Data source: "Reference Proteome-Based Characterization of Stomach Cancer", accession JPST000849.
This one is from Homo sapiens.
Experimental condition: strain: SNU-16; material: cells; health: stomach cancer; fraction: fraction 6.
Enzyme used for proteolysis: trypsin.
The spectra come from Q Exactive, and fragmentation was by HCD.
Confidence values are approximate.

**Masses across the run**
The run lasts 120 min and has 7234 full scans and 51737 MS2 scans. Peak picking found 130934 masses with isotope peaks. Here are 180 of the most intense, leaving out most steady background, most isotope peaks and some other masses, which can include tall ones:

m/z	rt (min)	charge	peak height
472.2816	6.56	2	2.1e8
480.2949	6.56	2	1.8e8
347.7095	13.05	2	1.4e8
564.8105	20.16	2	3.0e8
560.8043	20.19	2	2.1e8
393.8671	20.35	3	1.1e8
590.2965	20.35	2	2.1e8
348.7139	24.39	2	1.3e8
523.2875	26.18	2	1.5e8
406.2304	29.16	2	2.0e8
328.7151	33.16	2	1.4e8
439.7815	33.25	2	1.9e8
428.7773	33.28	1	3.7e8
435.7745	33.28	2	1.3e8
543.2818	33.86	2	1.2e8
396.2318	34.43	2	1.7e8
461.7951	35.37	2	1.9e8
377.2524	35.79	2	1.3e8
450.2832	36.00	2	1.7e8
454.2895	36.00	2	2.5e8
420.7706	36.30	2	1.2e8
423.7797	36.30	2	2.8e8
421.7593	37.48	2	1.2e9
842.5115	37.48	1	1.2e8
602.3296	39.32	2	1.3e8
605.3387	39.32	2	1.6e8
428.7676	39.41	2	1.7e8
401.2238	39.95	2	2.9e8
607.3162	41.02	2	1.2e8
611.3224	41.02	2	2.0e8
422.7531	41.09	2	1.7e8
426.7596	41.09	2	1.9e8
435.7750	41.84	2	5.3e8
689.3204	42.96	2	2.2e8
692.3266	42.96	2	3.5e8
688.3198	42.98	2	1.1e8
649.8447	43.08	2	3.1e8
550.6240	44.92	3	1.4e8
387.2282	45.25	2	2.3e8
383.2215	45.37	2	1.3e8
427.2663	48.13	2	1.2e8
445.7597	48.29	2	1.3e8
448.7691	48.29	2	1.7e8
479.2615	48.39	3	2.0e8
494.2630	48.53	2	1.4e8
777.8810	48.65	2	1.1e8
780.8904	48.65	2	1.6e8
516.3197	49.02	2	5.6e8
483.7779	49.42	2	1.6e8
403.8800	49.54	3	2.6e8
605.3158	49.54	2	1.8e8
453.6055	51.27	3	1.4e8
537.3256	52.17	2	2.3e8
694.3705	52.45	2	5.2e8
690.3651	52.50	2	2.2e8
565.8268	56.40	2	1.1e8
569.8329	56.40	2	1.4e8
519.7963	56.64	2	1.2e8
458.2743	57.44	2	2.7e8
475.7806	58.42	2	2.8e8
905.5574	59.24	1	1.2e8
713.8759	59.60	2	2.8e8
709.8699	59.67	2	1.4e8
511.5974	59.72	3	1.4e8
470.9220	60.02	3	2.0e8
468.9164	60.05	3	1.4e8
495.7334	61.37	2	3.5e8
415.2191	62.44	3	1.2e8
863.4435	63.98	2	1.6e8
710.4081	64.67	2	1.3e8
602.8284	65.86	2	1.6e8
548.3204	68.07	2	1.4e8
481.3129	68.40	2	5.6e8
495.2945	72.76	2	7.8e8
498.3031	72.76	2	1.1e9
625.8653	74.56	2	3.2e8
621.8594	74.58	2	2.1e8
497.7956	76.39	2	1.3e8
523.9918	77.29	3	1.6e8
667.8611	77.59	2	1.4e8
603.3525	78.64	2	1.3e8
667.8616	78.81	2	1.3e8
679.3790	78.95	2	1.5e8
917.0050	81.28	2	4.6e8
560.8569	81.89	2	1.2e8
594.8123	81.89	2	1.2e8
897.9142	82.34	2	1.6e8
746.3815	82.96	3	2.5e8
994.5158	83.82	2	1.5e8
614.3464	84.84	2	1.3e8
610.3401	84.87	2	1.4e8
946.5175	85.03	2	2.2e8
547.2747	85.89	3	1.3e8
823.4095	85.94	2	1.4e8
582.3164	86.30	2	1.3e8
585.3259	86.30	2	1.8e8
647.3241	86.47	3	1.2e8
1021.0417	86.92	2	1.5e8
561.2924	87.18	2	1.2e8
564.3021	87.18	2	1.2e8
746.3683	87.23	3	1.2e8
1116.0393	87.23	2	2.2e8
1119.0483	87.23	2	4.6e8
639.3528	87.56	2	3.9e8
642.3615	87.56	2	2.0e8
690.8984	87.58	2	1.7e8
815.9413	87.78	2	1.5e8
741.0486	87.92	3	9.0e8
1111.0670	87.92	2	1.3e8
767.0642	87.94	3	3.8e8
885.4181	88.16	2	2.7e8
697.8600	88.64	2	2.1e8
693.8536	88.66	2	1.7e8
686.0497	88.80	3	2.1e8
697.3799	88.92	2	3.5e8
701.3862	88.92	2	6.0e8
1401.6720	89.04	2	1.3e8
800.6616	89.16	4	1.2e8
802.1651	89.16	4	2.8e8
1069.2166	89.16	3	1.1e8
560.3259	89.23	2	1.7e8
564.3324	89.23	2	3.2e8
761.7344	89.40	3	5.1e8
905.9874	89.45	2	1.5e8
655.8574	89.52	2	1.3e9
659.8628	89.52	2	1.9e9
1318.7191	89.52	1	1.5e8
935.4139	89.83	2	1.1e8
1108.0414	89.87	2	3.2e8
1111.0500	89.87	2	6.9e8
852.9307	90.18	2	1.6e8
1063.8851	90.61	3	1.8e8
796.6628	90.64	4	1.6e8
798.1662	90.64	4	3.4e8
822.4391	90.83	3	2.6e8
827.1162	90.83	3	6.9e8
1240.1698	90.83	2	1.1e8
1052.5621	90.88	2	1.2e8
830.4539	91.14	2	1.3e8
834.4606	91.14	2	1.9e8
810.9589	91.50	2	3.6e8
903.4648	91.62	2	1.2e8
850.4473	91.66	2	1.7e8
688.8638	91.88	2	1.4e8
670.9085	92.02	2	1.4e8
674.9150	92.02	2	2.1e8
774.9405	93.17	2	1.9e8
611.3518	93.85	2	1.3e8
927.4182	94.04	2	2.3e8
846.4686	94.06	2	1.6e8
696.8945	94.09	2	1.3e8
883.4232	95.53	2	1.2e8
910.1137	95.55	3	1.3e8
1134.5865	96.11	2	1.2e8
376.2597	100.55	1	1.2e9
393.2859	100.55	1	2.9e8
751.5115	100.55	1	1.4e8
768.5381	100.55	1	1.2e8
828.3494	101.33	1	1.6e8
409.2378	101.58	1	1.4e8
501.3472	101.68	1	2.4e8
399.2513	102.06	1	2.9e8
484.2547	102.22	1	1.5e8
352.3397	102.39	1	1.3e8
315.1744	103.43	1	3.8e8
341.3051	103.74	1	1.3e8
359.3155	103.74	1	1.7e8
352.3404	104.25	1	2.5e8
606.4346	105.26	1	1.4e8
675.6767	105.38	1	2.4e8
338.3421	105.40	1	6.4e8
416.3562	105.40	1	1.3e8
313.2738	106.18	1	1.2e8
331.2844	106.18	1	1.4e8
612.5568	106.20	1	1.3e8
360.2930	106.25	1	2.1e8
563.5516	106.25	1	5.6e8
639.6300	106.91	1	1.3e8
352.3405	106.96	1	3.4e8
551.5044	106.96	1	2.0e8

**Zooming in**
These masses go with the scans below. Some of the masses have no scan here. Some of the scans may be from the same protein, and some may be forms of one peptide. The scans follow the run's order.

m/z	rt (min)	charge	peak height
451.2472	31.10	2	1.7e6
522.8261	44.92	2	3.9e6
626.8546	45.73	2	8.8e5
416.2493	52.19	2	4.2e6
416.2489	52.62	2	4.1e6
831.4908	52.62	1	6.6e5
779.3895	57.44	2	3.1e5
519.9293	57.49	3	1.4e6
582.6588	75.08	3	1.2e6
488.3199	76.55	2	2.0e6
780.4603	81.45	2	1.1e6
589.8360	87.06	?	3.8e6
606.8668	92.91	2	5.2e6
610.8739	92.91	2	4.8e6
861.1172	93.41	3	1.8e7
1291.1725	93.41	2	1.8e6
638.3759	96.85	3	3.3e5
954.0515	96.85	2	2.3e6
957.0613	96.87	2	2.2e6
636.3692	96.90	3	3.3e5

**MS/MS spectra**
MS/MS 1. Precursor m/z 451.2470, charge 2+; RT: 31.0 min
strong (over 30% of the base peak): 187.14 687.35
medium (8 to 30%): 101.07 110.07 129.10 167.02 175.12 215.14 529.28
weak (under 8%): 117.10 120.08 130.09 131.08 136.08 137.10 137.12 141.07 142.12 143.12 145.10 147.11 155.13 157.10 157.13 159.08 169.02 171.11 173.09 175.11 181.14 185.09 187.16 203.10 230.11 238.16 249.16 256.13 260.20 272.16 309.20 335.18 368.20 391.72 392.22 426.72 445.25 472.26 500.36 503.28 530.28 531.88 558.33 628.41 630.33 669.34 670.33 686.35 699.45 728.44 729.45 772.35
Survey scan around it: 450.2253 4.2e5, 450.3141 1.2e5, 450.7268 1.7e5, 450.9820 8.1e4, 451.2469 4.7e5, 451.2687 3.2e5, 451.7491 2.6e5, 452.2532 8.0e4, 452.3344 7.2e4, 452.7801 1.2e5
Likeliest peptide: TLGTGSFGR[+6.0201]
Estimated probability: 0.99
Assigned peaks: 120.08 [immonium F], 131.08 [int(GT-CO)], 141.07 [int(GT-H2O)], 143.12 [int(LG-CO)], 159.08 [int(GT)], 171.11 [int(LG)], 181.14 [y(1)], 187.14 [a(2)], 215.14 [b(2)], 238.16 [y(2)], 272.16 [b(3)], 335.18 [y(7)-H2O(2+)], 368.20 [y(3)-NH3], 391.72 [y(8)-H2O(2+)], 472.26 [y(4)], 529.28 [y(5)], 630.33 [y(6)], 669.34 [y(7)-H2O], 670.33 [y(7)-NH3], 687.35 [y(7)]

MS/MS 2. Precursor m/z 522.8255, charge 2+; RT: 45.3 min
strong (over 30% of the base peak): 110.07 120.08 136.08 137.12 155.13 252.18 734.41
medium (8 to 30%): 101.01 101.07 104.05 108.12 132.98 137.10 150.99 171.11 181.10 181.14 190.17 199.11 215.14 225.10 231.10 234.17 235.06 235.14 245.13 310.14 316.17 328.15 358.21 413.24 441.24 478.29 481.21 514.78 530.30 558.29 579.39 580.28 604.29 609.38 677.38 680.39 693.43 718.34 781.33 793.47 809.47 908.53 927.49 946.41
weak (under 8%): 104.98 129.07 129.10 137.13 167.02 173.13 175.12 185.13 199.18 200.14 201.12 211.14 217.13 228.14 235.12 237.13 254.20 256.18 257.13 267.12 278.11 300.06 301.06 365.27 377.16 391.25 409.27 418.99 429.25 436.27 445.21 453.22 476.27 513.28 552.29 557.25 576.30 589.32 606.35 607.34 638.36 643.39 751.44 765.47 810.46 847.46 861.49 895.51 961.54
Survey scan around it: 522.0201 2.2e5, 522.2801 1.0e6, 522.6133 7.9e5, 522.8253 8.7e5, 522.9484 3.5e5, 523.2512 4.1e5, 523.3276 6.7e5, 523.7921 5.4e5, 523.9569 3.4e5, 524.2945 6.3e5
Likeliest peptide: K[+8.0142]VEAPFIPK[+8.0142]
Estimated probability: 0.99
Assigned peaks: 120.08 [immonium F], 137.12 [y(1)-H2O], 155.13 [y(1)], 234.17 [y(2)-H2O], 252.18 [y(2)], 365.27 [y(3)], 436.27 [b(4)], 609.38 [y(5)], 680.39 [b(6)], 793.47 [b(7)], 809.47 [y(7)], 908.53 [y(8)]

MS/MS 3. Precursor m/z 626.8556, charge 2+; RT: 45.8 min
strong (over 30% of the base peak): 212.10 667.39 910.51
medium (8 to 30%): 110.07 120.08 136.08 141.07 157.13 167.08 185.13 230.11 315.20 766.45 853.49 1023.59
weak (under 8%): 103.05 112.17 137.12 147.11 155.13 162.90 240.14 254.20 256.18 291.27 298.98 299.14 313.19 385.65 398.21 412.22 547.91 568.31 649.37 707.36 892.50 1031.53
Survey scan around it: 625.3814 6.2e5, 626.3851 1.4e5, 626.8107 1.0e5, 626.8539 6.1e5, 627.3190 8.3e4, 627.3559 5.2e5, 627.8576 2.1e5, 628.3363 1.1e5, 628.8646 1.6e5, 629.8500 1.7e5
Likeliest peptide: GTALGSVPGGSITK[+8.0142]
Estimated probability: 0.99
Assigned peaks: 137.12 [y(1)-H2O], 141.07 [b(2)-H2O], 155.13 [y(1)], 157.13 [int(AL-CO)], 185.13 [int(AL)], 212.10 [b(3)-H2O], 230.11 [b(3)], 256.18 [y(2)], 299.14 [int(PGGS)], 412.22 [int(PGGSI)], 568.31 [b(7)-H2O], 649.37 [y(7)-H2O], 667.39 [y(7)], 766.45 [y(8)], 853.49 [y(9)], 892.50 [y(10)-H2O], 910.51 [y(10)], 1023.59 [y(11)]

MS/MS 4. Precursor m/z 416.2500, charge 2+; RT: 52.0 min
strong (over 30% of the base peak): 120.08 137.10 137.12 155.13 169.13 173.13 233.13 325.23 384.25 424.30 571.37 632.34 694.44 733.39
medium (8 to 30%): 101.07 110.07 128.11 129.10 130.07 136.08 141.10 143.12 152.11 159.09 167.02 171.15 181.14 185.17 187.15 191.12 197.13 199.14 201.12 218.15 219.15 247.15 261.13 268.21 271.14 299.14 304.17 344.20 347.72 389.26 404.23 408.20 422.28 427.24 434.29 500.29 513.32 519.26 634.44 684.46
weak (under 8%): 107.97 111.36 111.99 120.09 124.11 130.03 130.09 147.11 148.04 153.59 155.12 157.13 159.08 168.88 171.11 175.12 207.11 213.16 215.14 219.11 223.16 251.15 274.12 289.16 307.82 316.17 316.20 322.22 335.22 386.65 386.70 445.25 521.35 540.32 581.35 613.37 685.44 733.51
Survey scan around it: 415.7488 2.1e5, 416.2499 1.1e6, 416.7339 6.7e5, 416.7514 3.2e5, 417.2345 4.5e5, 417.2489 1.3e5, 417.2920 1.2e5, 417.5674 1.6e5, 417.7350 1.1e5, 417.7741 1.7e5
Likeliest peptide: M[+15.9949]IFVGIK[+8.0142]
Estimated probability: 0.99
Assigned peaks: 120.08 [immonium F], 137.12 [y(1)-H2O], 155.13 [y(1)], 197.13 [b(2)-CH4SO], 233.13 [a(2)], 261.13 [b(2)], 268.21 [y(2)], 304.17 [int(FVG)], 325.23 [y(3)], 344.20 [b(3)-CH4SO], 384.25 [precursor-CH4SO(2+)], 408.20 [b(3)], 424.30 [y(4)], 500.29 [b(5)-CH4SO], 571.37 [y(5)], 613.37 [b(6)-CH4SO], 684.46 [y(6)]

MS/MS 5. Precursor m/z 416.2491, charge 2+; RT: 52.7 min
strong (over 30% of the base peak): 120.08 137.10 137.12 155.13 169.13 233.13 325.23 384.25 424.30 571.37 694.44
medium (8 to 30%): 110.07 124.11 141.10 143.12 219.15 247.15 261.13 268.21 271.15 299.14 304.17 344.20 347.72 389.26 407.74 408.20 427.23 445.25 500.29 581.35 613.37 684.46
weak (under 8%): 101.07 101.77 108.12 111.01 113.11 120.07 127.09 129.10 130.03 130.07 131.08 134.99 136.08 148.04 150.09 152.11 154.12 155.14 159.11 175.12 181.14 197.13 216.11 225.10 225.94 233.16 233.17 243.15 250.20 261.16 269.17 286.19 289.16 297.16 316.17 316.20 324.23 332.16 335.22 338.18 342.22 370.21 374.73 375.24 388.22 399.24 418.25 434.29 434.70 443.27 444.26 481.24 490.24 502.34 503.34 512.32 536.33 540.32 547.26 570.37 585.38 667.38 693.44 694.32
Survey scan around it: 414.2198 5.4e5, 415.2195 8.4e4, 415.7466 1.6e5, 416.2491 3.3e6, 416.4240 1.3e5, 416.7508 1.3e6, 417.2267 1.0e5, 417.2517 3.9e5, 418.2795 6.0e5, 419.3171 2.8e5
The same precursor as scan 4. Shared peaks include that scan's b(2), b(3), y(1), y(2), y(3), y(4), y(5) and y(6).
Likeliest peptide: M[+15.9949]IFVGIK[+8.0142]
Estimated probability: 0.99
Assigned peaks: 120.08 [immonium F], 137.12 [y(1)-H2O], 155.13 [y(1)], 197.13 [b(2)-CH4SO], 233.13 [a(2)], 250.20 [y(2)-H2O], 261.13 [b(2)], 268.21 [y(2)], 286.19 [y(5)(2+)], 304.17 [int(FVG)], 325.23 [y(3)], 344.20 [b(3)-CH4SO], 384.25 [precursor-CH4SO(2+)], 407.74 [precursor-NH3(2+)], 408.20 [b(3)], 424.30 [y(4)], 443.27 [b(4)-CH4SO], 500.29 [b(5)-CH4SO], 571.37 [y(5)], 613.37 [b(6)-CH4SO], 684.46 [y(6)]

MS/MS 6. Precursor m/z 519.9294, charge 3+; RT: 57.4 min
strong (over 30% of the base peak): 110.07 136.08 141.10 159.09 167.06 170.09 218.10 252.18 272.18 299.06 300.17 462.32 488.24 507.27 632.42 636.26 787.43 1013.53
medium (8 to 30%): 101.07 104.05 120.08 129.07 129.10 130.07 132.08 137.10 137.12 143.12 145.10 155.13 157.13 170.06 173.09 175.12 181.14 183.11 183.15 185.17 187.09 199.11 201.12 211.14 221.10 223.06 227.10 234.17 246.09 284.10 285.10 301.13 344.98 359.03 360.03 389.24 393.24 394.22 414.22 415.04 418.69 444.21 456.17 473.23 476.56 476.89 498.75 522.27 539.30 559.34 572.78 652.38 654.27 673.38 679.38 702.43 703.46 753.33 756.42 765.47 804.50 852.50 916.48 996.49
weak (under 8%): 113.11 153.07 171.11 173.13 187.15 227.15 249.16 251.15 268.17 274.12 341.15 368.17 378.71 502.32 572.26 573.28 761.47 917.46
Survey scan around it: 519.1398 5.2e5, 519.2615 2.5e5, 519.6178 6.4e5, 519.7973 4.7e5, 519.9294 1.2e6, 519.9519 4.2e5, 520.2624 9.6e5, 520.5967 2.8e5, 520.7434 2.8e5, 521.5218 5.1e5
Likeliest peptide: LWNMPENNGLHAR[+6.0201]
Estimated probability: 0.99
Assigned peaks: 104.05 [immonium M], 110.07 [immonium H], 159.09 [immonium W], 181.14 [y(1)], 252.18 [y(2)], 272.18 [a(2)], 300.17 [b(2)], 341.15 [int(PEN)], 389.24 [y(3)], 394.22 [y(7)(2+)], 414.22 [b(3)], 498.75 [y(9)-NH3(2+)], 502.32 [y(4)], 507.27 [y(9)(2+)], 559.34 [y(5)], 572.78 [y(10)(2+)], 673.38 [y(6)], 753.33 [b(6)-H2O], 787.43 [y(7)], 916.48 [y(8)], 996.49 [y(9)-NH3], 1013.53 [y(9)]

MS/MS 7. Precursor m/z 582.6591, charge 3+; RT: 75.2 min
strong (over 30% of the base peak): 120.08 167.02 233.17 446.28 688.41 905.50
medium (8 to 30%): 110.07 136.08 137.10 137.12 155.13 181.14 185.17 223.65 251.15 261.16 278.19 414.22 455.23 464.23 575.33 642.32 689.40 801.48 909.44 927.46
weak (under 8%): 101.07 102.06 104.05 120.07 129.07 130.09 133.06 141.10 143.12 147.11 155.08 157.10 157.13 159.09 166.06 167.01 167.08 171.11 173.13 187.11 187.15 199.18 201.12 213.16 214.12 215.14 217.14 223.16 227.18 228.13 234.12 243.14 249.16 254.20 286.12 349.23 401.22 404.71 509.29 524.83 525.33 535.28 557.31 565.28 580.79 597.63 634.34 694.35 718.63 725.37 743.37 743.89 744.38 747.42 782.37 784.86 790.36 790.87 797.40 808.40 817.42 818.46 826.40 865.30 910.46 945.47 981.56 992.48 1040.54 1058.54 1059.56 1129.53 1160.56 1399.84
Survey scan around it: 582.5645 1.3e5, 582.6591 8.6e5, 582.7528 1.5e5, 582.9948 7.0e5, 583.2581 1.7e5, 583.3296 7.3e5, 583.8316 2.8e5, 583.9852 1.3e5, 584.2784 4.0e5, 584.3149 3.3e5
Likeliest peptide: IHYLDTTTLIEPAPR[+6.0201]
Estimated probability: 0.99
Assigned peaks: 102.06 [immonium E], 110.07 [immonium H], 136.08 [immonium Y], 181.14 [y(1)], 187.15 [int(TL-CO)], 199.18 [int(LI-CO)], 215.14 [int(TL)], 223.16 [a(2)], 223.65 [y(4)(2+)], 227.18 [int(LI)], 243.14 [int(IE)], 251.15 [b(2)], 261.16 [y(2)-NH3], 278.19 [y(2)], 349.23 [y(3)], 414.22 [b(3)], 446.28 [y(4)], 464.23 [b(8)-H2O(2+)], 509.29 [b(4)-H2O], 557.31 [y(5)-H2O], 575.33 [y(5)], 642.32 [b(5)], 688.41 [y(6)], 725.37 [b(6)-H2O], 743.37 [b(6)], 801.48 [y(7)], 826.40 [b(7)-H2O], 927.46 [b(8)-H2O], 945.47 [b(8)], 1040.54 [b(9)-H2O], 1058.54 [b(9)], 1059.56 [b(9) isotope]

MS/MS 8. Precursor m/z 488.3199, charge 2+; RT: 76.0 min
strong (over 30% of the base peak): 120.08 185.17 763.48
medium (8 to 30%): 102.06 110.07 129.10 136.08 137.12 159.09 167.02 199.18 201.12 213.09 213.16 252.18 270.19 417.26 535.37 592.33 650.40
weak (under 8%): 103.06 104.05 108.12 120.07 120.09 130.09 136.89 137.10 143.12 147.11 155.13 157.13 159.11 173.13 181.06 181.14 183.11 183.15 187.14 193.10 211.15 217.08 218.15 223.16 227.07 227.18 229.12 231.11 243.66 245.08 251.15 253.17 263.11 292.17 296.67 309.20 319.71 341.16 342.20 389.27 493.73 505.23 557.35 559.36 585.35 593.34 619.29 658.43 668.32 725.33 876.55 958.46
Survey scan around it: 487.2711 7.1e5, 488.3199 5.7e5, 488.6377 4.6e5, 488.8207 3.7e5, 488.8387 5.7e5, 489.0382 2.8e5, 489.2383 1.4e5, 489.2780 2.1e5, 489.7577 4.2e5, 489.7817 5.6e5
Likeliest peptide: VLIDLIQR[+6.0201]
Estimated probability: 0.50
Other contenders: VLLDILQR[+6.0201] (prob. 0.50)
The I/L forms fit the peaks equally well.
Assigned peaks (best match): 181.14 [y(1)], 185.17 [a(2)], 213.16 [b(2)], 292.17 [y(2)-NH3], 309.20 [y(2)], 342.20 [int(LID)], 535.37 [y(4)], 650.40 [y(5)], 763.48 [y(6)]

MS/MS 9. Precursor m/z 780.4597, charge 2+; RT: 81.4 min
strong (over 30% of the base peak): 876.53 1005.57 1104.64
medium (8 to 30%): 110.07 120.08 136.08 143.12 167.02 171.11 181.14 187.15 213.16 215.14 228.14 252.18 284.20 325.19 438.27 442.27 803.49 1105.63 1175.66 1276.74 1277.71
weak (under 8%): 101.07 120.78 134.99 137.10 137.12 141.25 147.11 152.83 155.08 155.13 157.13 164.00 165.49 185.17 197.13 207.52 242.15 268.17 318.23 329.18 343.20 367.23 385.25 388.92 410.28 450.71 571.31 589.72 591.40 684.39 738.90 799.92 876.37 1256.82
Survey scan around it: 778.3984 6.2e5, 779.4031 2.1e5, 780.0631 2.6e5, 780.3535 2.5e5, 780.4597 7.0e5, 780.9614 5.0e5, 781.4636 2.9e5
Likeliest peptide: GIITAVEPSTPTVLR[+6.0201]
Estimated probability: 0.99
Assigned peaks: 143.12 [a(2)], 171.11 [b(2)], 181.14 [y(1)], 185.17 [int(VL-CO)], 187.15 [int(IT-CO)], 197.13 [int(IT-H2O)], 213.16 [int(VL)], 215.14 [int(IT)], 284.20 [b(3)], 367.23 [b(4)-H2O], 385.25 [b(4)], 438.27 [b(5)-H2O], 591.40 [y(5)], 684.39 [b(7)], 876.53 [y(8)], 1005.57 [y(9)], 1104.64 [y(10)], 1276.74 [y(12)]

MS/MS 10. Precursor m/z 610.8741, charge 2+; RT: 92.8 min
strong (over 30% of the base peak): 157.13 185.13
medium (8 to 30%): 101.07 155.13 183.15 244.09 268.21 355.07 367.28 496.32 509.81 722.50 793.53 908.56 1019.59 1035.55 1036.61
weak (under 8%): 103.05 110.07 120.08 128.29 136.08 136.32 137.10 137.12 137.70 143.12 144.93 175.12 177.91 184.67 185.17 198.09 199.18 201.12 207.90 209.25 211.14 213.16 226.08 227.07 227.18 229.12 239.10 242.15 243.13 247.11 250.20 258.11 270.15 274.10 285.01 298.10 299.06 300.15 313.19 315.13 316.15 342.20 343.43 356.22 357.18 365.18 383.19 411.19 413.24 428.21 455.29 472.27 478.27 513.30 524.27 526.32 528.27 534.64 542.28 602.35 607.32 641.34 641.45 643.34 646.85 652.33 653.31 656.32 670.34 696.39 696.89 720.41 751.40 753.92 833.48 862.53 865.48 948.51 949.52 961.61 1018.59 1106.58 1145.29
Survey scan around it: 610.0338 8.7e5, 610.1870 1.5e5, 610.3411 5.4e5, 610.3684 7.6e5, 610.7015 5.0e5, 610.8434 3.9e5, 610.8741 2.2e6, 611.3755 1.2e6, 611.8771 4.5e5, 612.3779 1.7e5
Likeliest peptide: AIQDAILEVLK[+8.0142]
Estimated probability: 0.99
Assigned peaks: 101.07 [immonium Q], 137.12 [y(1)-H2O], 155.13 [y(1)], 157.13 [a(2)], 185.13 [b(2)], 185.17 [int(VL-CO)], 199.18 [int(IL-CO)], 201.12 [int(EV-CO)], 213.16 [int(VL)], 227.18 [int(IL)], 229.12 [int(EV)], 242.15 [int(IQ)], 243.13 [int(LE)], 244.09 [int(QD)], 250.20 [y(2)-H2O], 268.21 [y(2)], 300.15 [int(DAI)], 313.19 [b(3)], 315.13 [int(QDA)], 342.20 [int(LEV)], 356.22 [int(ILE)], 357.18 [int(IQD)], 367.28 [y(3)], 411.19 [b(4)-NH3], 413.24 [int(DAIL)], 428.21 [b(4)], 455.29 [int(ILEV)], 496.32 [y(4)], 509.81 [y(9)-H2O(2+)], 722.50 [y(6)], 793.53 [y(7)], 908.56 [y(8)], 1019.59 [y(9)-NH3], 1036.61 [y(9)]

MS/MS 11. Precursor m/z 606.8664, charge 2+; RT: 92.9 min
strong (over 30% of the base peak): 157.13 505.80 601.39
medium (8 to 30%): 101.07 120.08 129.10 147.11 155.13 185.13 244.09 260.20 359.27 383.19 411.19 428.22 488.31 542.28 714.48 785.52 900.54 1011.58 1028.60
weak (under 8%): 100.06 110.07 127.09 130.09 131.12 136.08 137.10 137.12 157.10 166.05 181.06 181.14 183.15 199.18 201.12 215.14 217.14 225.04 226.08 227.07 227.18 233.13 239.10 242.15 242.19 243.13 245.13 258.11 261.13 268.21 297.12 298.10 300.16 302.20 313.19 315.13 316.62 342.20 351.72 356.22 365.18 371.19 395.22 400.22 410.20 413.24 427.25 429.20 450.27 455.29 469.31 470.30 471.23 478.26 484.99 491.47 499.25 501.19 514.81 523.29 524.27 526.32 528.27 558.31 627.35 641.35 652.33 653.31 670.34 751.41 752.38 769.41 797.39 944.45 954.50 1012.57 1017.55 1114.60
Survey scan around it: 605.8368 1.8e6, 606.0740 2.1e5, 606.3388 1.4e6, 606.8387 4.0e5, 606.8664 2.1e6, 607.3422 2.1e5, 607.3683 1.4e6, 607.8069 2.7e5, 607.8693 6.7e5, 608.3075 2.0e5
Relative to scan 10, this peptide measures about 8.02 Da lighter. Shared peaks include that scan's b(2), b(3) and b(4). Shifted by that mass: that scan's y(1) to 147.11, y(2) to 260.20, y(3) to 359.27, y(4) to 488.31, y(6) to 714.48.
Likeliest peptide: AIQDAILEVLK
Estimated probability: 0.99
Assigned peaks: 101.07 [immonium Q], 129.10 [y(1)-H2O], 130.09 [y(1)-NH3], 147.11 [y(1)], 157.13 [a(2)], 185.13 [b(2)], 199.18 [int(IL-CO)], 215.14 [int(LE-CO)], 227.18 [int(IL)], 242.15 [int(IQ)], 242.19 [y(2)-H2O], 243.13 [int(LE)], 244.09 [int(QD)], 260.20 [y(2)], 300.16 [int(DAI)], 313.19 [b(3)], 315.13 [int(QDA)], 342.20 [int(LEV)], 356.22 [int(ILE)], 359.27 [y(3)], 400.22 [a(4)], 410.20 [b(4)-H2O], 411.19 [b(4)-NH3], 413.24 [int(DAIL)], 428.22 [b(4)], 455.29 [int(ILEV)], 470.30 [y(4)-H2O], 488.31 [y(4)], 499.25 [b(5)], 505.80 [y(9)-H2O(2+)], 514.81 [y(9)(2+)], 601.39 [y(5)], 714.48 [y(6)], 785.52 [y(7)], 900.54 [y(8)], 1011.58 [y(9)-NH3], 1028.60 [y(9)]

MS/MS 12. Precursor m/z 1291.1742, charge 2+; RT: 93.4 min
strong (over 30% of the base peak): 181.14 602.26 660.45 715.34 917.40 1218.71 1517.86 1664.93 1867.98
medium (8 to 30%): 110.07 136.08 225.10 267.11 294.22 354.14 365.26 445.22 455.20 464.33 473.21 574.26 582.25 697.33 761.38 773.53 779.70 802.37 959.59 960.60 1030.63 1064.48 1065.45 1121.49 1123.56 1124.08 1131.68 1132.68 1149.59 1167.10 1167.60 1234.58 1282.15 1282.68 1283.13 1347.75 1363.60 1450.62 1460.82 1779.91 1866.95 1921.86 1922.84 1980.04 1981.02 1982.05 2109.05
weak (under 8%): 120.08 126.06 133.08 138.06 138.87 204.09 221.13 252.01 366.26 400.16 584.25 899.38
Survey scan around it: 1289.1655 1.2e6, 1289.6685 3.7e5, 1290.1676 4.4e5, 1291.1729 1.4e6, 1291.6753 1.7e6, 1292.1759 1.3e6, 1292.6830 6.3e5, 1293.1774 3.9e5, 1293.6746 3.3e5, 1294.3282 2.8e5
Likeliest peptide: TFSHELSDFGLESTAGEIPVVAIR[+6.0201]
Estimated probability: 0.99
Assigned peaks: 110.07 [immonium H], 120.08 [immonium F], 181.14 [y(1)], 221.13 [a(2)], 225.10 [int(SH)], 267.11 [int(HE)], 294.22 [y(2)], 354.14 [int(SHE)], 365.26 [y(3)], 445.22 [a(4)], 455.20 [b(4)-H2O], 464.33 [y(4)], 473.21 [b(4)], 574.26 [a(5)], 584.25 [b(5)-H2O], 602.26 [b(5)], 660.45 [y(6)], 697.33 [b(6)-H2O], 715.34 [b(6)], 773.53 [y(7)], 802.37 [b(7)], 899.38 [b(8)-H2O], 917.40 [b(8)], 959.59 [y(9)], 960.60 [y(9) isotope], 1030.63 [y(10)], 1064.48 [b(9)], 1121.49 [b(10)], 1131.68 [y(11)], 1132.68 [y(11) isotope], 1167.10 [y(22)(2+)], 1167.60 [y(22)(2+) isotope], 1218.71 [y(12)], 1234.58 [b(11)], 1282.15 [precursor-H2O(2+)], 1282.68 [precursor-NH3(2+)], 1347.75 [y(13)], 1363.60 [b(12)], 1460.82 [y(14)], 1517.86 [y(15)], 1664.93 [y(16)], 1921.86 [b(18)], 1980.04 [y(19)]

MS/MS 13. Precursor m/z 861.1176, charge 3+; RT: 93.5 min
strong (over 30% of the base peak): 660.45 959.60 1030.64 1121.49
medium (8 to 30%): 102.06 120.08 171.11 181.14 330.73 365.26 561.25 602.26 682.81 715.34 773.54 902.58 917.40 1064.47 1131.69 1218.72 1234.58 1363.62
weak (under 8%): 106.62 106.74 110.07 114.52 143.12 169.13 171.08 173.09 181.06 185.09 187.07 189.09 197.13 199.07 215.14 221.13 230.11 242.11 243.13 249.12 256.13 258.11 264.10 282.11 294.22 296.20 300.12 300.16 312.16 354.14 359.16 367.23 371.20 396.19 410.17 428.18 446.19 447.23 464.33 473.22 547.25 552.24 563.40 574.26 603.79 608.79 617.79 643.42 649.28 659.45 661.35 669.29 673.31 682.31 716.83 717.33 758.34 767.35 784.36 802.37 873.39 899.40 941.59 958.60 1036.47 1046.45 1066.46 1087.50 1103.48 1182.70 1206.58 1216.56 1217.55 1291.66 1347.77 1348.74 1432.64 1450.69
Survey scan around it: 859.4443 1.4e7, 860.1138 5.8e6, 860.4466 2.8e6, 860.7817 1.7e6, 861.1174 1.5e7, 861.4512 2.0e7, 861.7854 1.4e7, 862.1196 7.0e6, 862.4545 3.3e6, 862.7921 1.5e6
The same neutral mass as scan 12, at another charge and at about the same time. Shared peaks include that scan's y(3), y(4), y(6), y(7), y(9), y(10), y(11) and y(12).
Likeliest peptide: TFSHELSDFGLESTAGEIPVVAIR[+6.0201]
Estimated probability: 0.99
Assigned peaks: 102.06 [immonium E], 110.07 [immonium H], 120.08 [immonium F], 143.12 [int(GL-CO)], 169.13 [int(PV-CO)], 171.08 [int(ST-H2O)], 171.11 [int(GL)], 173.09 [int(TA)], 181.14 [y(1)], 187.07 [int(GE)], 189.09 [int(ST)], 197.13 [int(PV)], 215.14 [int(EL-CO)], 221.13 [a(2)], 230.11 [int(TAG)], 243.13 [int(EL)], 249.12 [b(2)], 258.11 [int(AGE)], 294.22 [y(2)], 296.20 [int(PVV)], 300.16 [int(GLE)], 330.73 [y(6)(2+)], 354.14 [int(SHE)], 359.16 [int(TAGE)], 365.26 [y(3)], 367.23 [int(PVVA)], 447.23 [int(FGLE)], 464.33 [y(4)], 473.22 [b(4)], 552.24 [b(10)-H2O(2+)], 561.25 [b(10)(2+)], 563.40 [y(5)], 574.26 [a(5)], 602.26 [b(5)], 608.79 [b(11)-H2O(2+)], 617.79 [b(11)(2+)], 643.42 [y(6)-NH3], 660.45 [y(6)], 673.31 [b(12)-H2O(2+)], 682.31 [b(12)(2+)], 682.81 [b(12)(2+) isotope], 715.34 [b(6)], 716.83 [b(13)-H2O(2+)], 717.33 [b(13)-H2O(2+) isotope], 767.35 [b(14)-H2O(2+)], 773.54 [y(7)], 784.36 [b(7)-H2O], 802.37 [b(7)], 899.40 [b(8)-H2O], 902.58 [y(8)], 917.40 [b(8)], 941.59 [y(9)-H2O], 959.60 [y(9)], 1030.64 [y(10)], 1036.47 [a(9)], 1064.47 [b(9)], 1103.48 [b(10)-H2O], 1121.49 [b(10)], 1131.69 [y(11)], 1206.58 [a(11)], 1216.56 [b(11)-H2O], 1218.72 [y(12)], 1234.58 [b(11)], 1363.62 [b(12)], 1432.64 [b(13)-H2O]

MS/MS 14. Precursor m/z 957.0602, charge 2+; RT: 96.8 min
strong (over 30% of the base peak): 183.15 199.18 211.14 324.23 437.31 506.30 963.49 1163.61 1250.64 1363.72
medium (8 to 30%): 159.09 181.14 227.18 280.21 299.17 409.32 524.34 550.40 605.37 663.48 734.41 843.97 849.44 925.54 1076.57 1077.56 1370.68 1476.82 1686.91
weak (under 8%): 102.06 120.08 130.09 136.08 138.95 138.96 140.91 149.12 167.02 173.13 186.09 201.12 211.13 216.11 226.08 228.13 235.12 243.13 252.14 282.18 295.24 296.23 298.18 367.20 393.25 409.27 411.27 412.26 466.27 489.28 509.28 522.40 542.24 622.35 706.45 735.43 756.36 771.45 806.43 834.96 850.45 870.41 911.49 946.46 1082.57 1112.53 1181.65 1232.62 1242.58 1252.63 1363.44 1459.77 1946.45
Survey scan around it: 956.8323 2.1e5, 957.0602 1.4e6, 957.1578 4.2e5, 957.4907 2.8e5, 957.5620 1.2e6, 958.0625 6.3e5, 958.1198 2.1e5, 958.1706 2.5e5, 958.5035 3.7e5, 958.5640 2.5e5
Likeliest peptide: LIPLLLSSLNDEVPEVR[+6.0201]
Estimated probability: 0.99
Assigned peaks: 102.06 [immonium E], 173.13 [int(LS-CO)], 181.14 [y(1)], 183.15 [int(IP-CO)], 199.18 [a(2)], 201.12 [int(LS)], 211.14 [int(IP)], 227.18 [b(2)], 228.13 [int(LN)], 280.21 [y(2)], 296.23 [a(3)], 324.23 [b(3)], 409.32 [a(4)], 437.31 [b(4)], 489.28 [y(4)-NH3], 506.30 [y(4)], 522.40 [a(5)], 524.34 [int(PLLLS)], 550.40 [b(5)], 605.37 [y(5)], 663.48 [b(6)], 734.41 [y(6)], 834.96 [y(15)-H2O(2+)], 843.97 [y(15)(2+)], 849.44 [y(7)], 946.46 [y(8)-NH3], 963.49 [y(8)], 1076.57 [y(9)], 1163.61 [y(10)], 1232.62 [y(11)-H2O], 1250.64 [y(11)], 1363.72 [y(12)], 1459.77 [y(13)-NH3]

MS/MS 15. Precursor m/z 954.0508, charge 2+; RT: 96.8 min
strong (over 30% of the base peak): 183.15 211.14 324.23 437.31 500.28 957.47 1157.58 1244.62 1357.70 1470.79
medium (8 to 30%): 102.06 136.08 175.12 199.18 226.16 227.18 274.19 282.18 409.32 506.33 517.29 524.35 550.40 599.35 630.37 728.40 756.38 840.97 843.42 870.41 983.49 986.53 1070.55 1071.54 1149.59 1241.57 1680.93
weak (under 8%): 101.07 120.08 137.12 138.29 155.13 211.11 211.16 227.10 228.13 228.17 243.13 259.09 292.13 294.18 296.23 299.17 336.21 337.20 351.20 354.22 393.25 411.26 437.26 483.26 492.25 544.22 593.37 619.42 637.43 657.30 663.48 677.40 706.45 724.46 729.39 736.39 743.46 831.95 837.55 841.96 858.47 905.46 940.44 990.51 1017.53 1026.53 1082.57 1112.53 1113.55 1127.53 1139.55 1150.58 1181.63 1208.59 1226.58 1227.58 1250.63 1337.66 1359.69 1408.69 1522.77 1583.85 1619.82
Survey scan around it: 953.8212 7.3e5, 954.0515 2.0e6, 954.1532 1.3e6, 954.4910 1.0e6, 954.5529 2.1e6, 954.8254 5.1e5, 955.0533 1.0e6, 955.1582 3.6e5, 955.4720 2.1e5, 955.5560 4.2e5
Against scan 14, the neutral mass is about 6.02 Da lighter. Shared peaks include that scan's b(2), b(3), b(4), b(5) and b(6). Moved by the same mass: scan 14's y(1) to 175.12, y(2) to 274.19, y(4) to 500.28, y(5) to 599.35, y(6) to 728.40.
Likeliest peptide: LIPLLLSSLNDEVPEVR
Estimated probability: 0.99
Assigned peaks: 102.06 [immonium E], 175.12 [y(1)], 183.15 [int(IP-CO)], 199.18 [a(2)], 211.14 [int(IP)], 227.10 [int(PE)], 227.18 [b(2)], 228.13 [int(LN)], 274.19 [y(2)], 296.23 [a(3)], 324.23 [b(3)], 409.32 [a(4)], 437.31 [b(4)], 483.26 [y(4)-NH3], 500.28 [y(4)], 524.35 [int(PLLLS)], 550.40 [b(5)], 599.35 [y(5)], 663.48 [b(6)], 728.40 [y(6)], 831.95 [y(15)-H2O(2+)], 837.55 [b(8)], 840.97 [y(15)(2+)], 843.42 [y(7)], 940.44 [y(8)-NH3], 957.47 [y(8)], 1070.55 [y(9)], 1157.58 [y(10)], 1244.62 [y(11)], 1357.70 [y(12)], 1470.79 [y(13)], 1680.93 [y(15)]

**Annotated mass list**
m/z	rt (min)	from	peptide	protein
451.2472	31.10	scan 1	TLGTGSFGR[+6.0201]	PRKACA (or a close relative)
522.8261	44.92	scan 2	K[+8.0142]VEAPFIPK[+8.0142]	PRKACA (or a close relative)
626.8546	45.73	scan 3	GTALGSVPGGSITK[+8.0142]	NCOR2
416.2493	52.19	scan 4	M[+15.9949]IFVGIK[+8.0142]	CYCS
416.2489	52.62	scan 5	M[+15.9949]IFVGIK[+8.0142]	CYCS
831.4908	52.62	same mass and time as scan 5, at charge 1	M[+15.9949]IFVGIK[+8.0142]	CYCS
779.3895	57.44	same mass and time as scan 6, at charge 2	LWNMPENNGLHAR[+6.0201]	DBR1
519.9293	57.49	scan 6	LWNMPENNGLHAR[+6.0201]	DBR1
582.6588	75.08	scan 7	IHYLDTTTLIEPAPR[+6.0201]	CRKL
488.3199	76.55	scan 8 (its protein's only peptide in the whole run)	VLIDLIQR[+6.0201] (I or L uncertain)	TAOK3 (or a close relative) (rests on one peptide)
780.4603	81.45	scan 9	GIITAVEPSTPTVLR[+6.0201]	NCOR2
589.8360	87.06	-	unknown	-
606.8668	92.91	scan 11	AIQDAILEVLK	DNAAF5
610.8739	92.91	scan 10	AIQDAILEVLK[+8.0142]	DNAAF5
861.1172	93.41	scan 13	TFSHELSDFGLESTAGEIPVVAIR[+6.0201]	PDIA3
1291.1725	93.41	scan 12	TFSHELSDFGLESTAGEIPVVAIR[+6.0201]	PDIA3
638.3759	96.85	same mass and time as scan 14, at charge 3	LIPLLLSSLNDEVPEVR[+6.0201]	DNAAF5
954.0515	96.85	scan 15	LIPLLLSSLNDEVPEVR	DNAAF5
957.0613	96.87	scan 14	LIPLLLSSLNDEVPEVR[+6.0201]	DNAAF5
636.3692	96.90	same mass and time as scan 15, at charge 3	LIPLLLSSLNDEVPEVR	DNAAF5

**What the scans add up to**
- Scans 1 and 2: 2 peptides of cAMP-dependent protein kinase catalytic subunit alpha (PRKACA, P17612). These scans cover residues 49-57 and 310-318 of its 351 residues. Each could also come from a close relative.
- Scans 3 and 9: 2 peptides of Nuclear receptor corepressor 2 (NCOR2, Q9Y618). These scans cover residues 1197-1210 and 1882-1896 of its 2514 residues.
- Scans 10, 11, 14 and 15: 2 peptides of Dynein axonemal assembly factor 5 (DNAAF5, Q86Y56). These scans cover residues 286-302 and 804-814 of its 855 residues.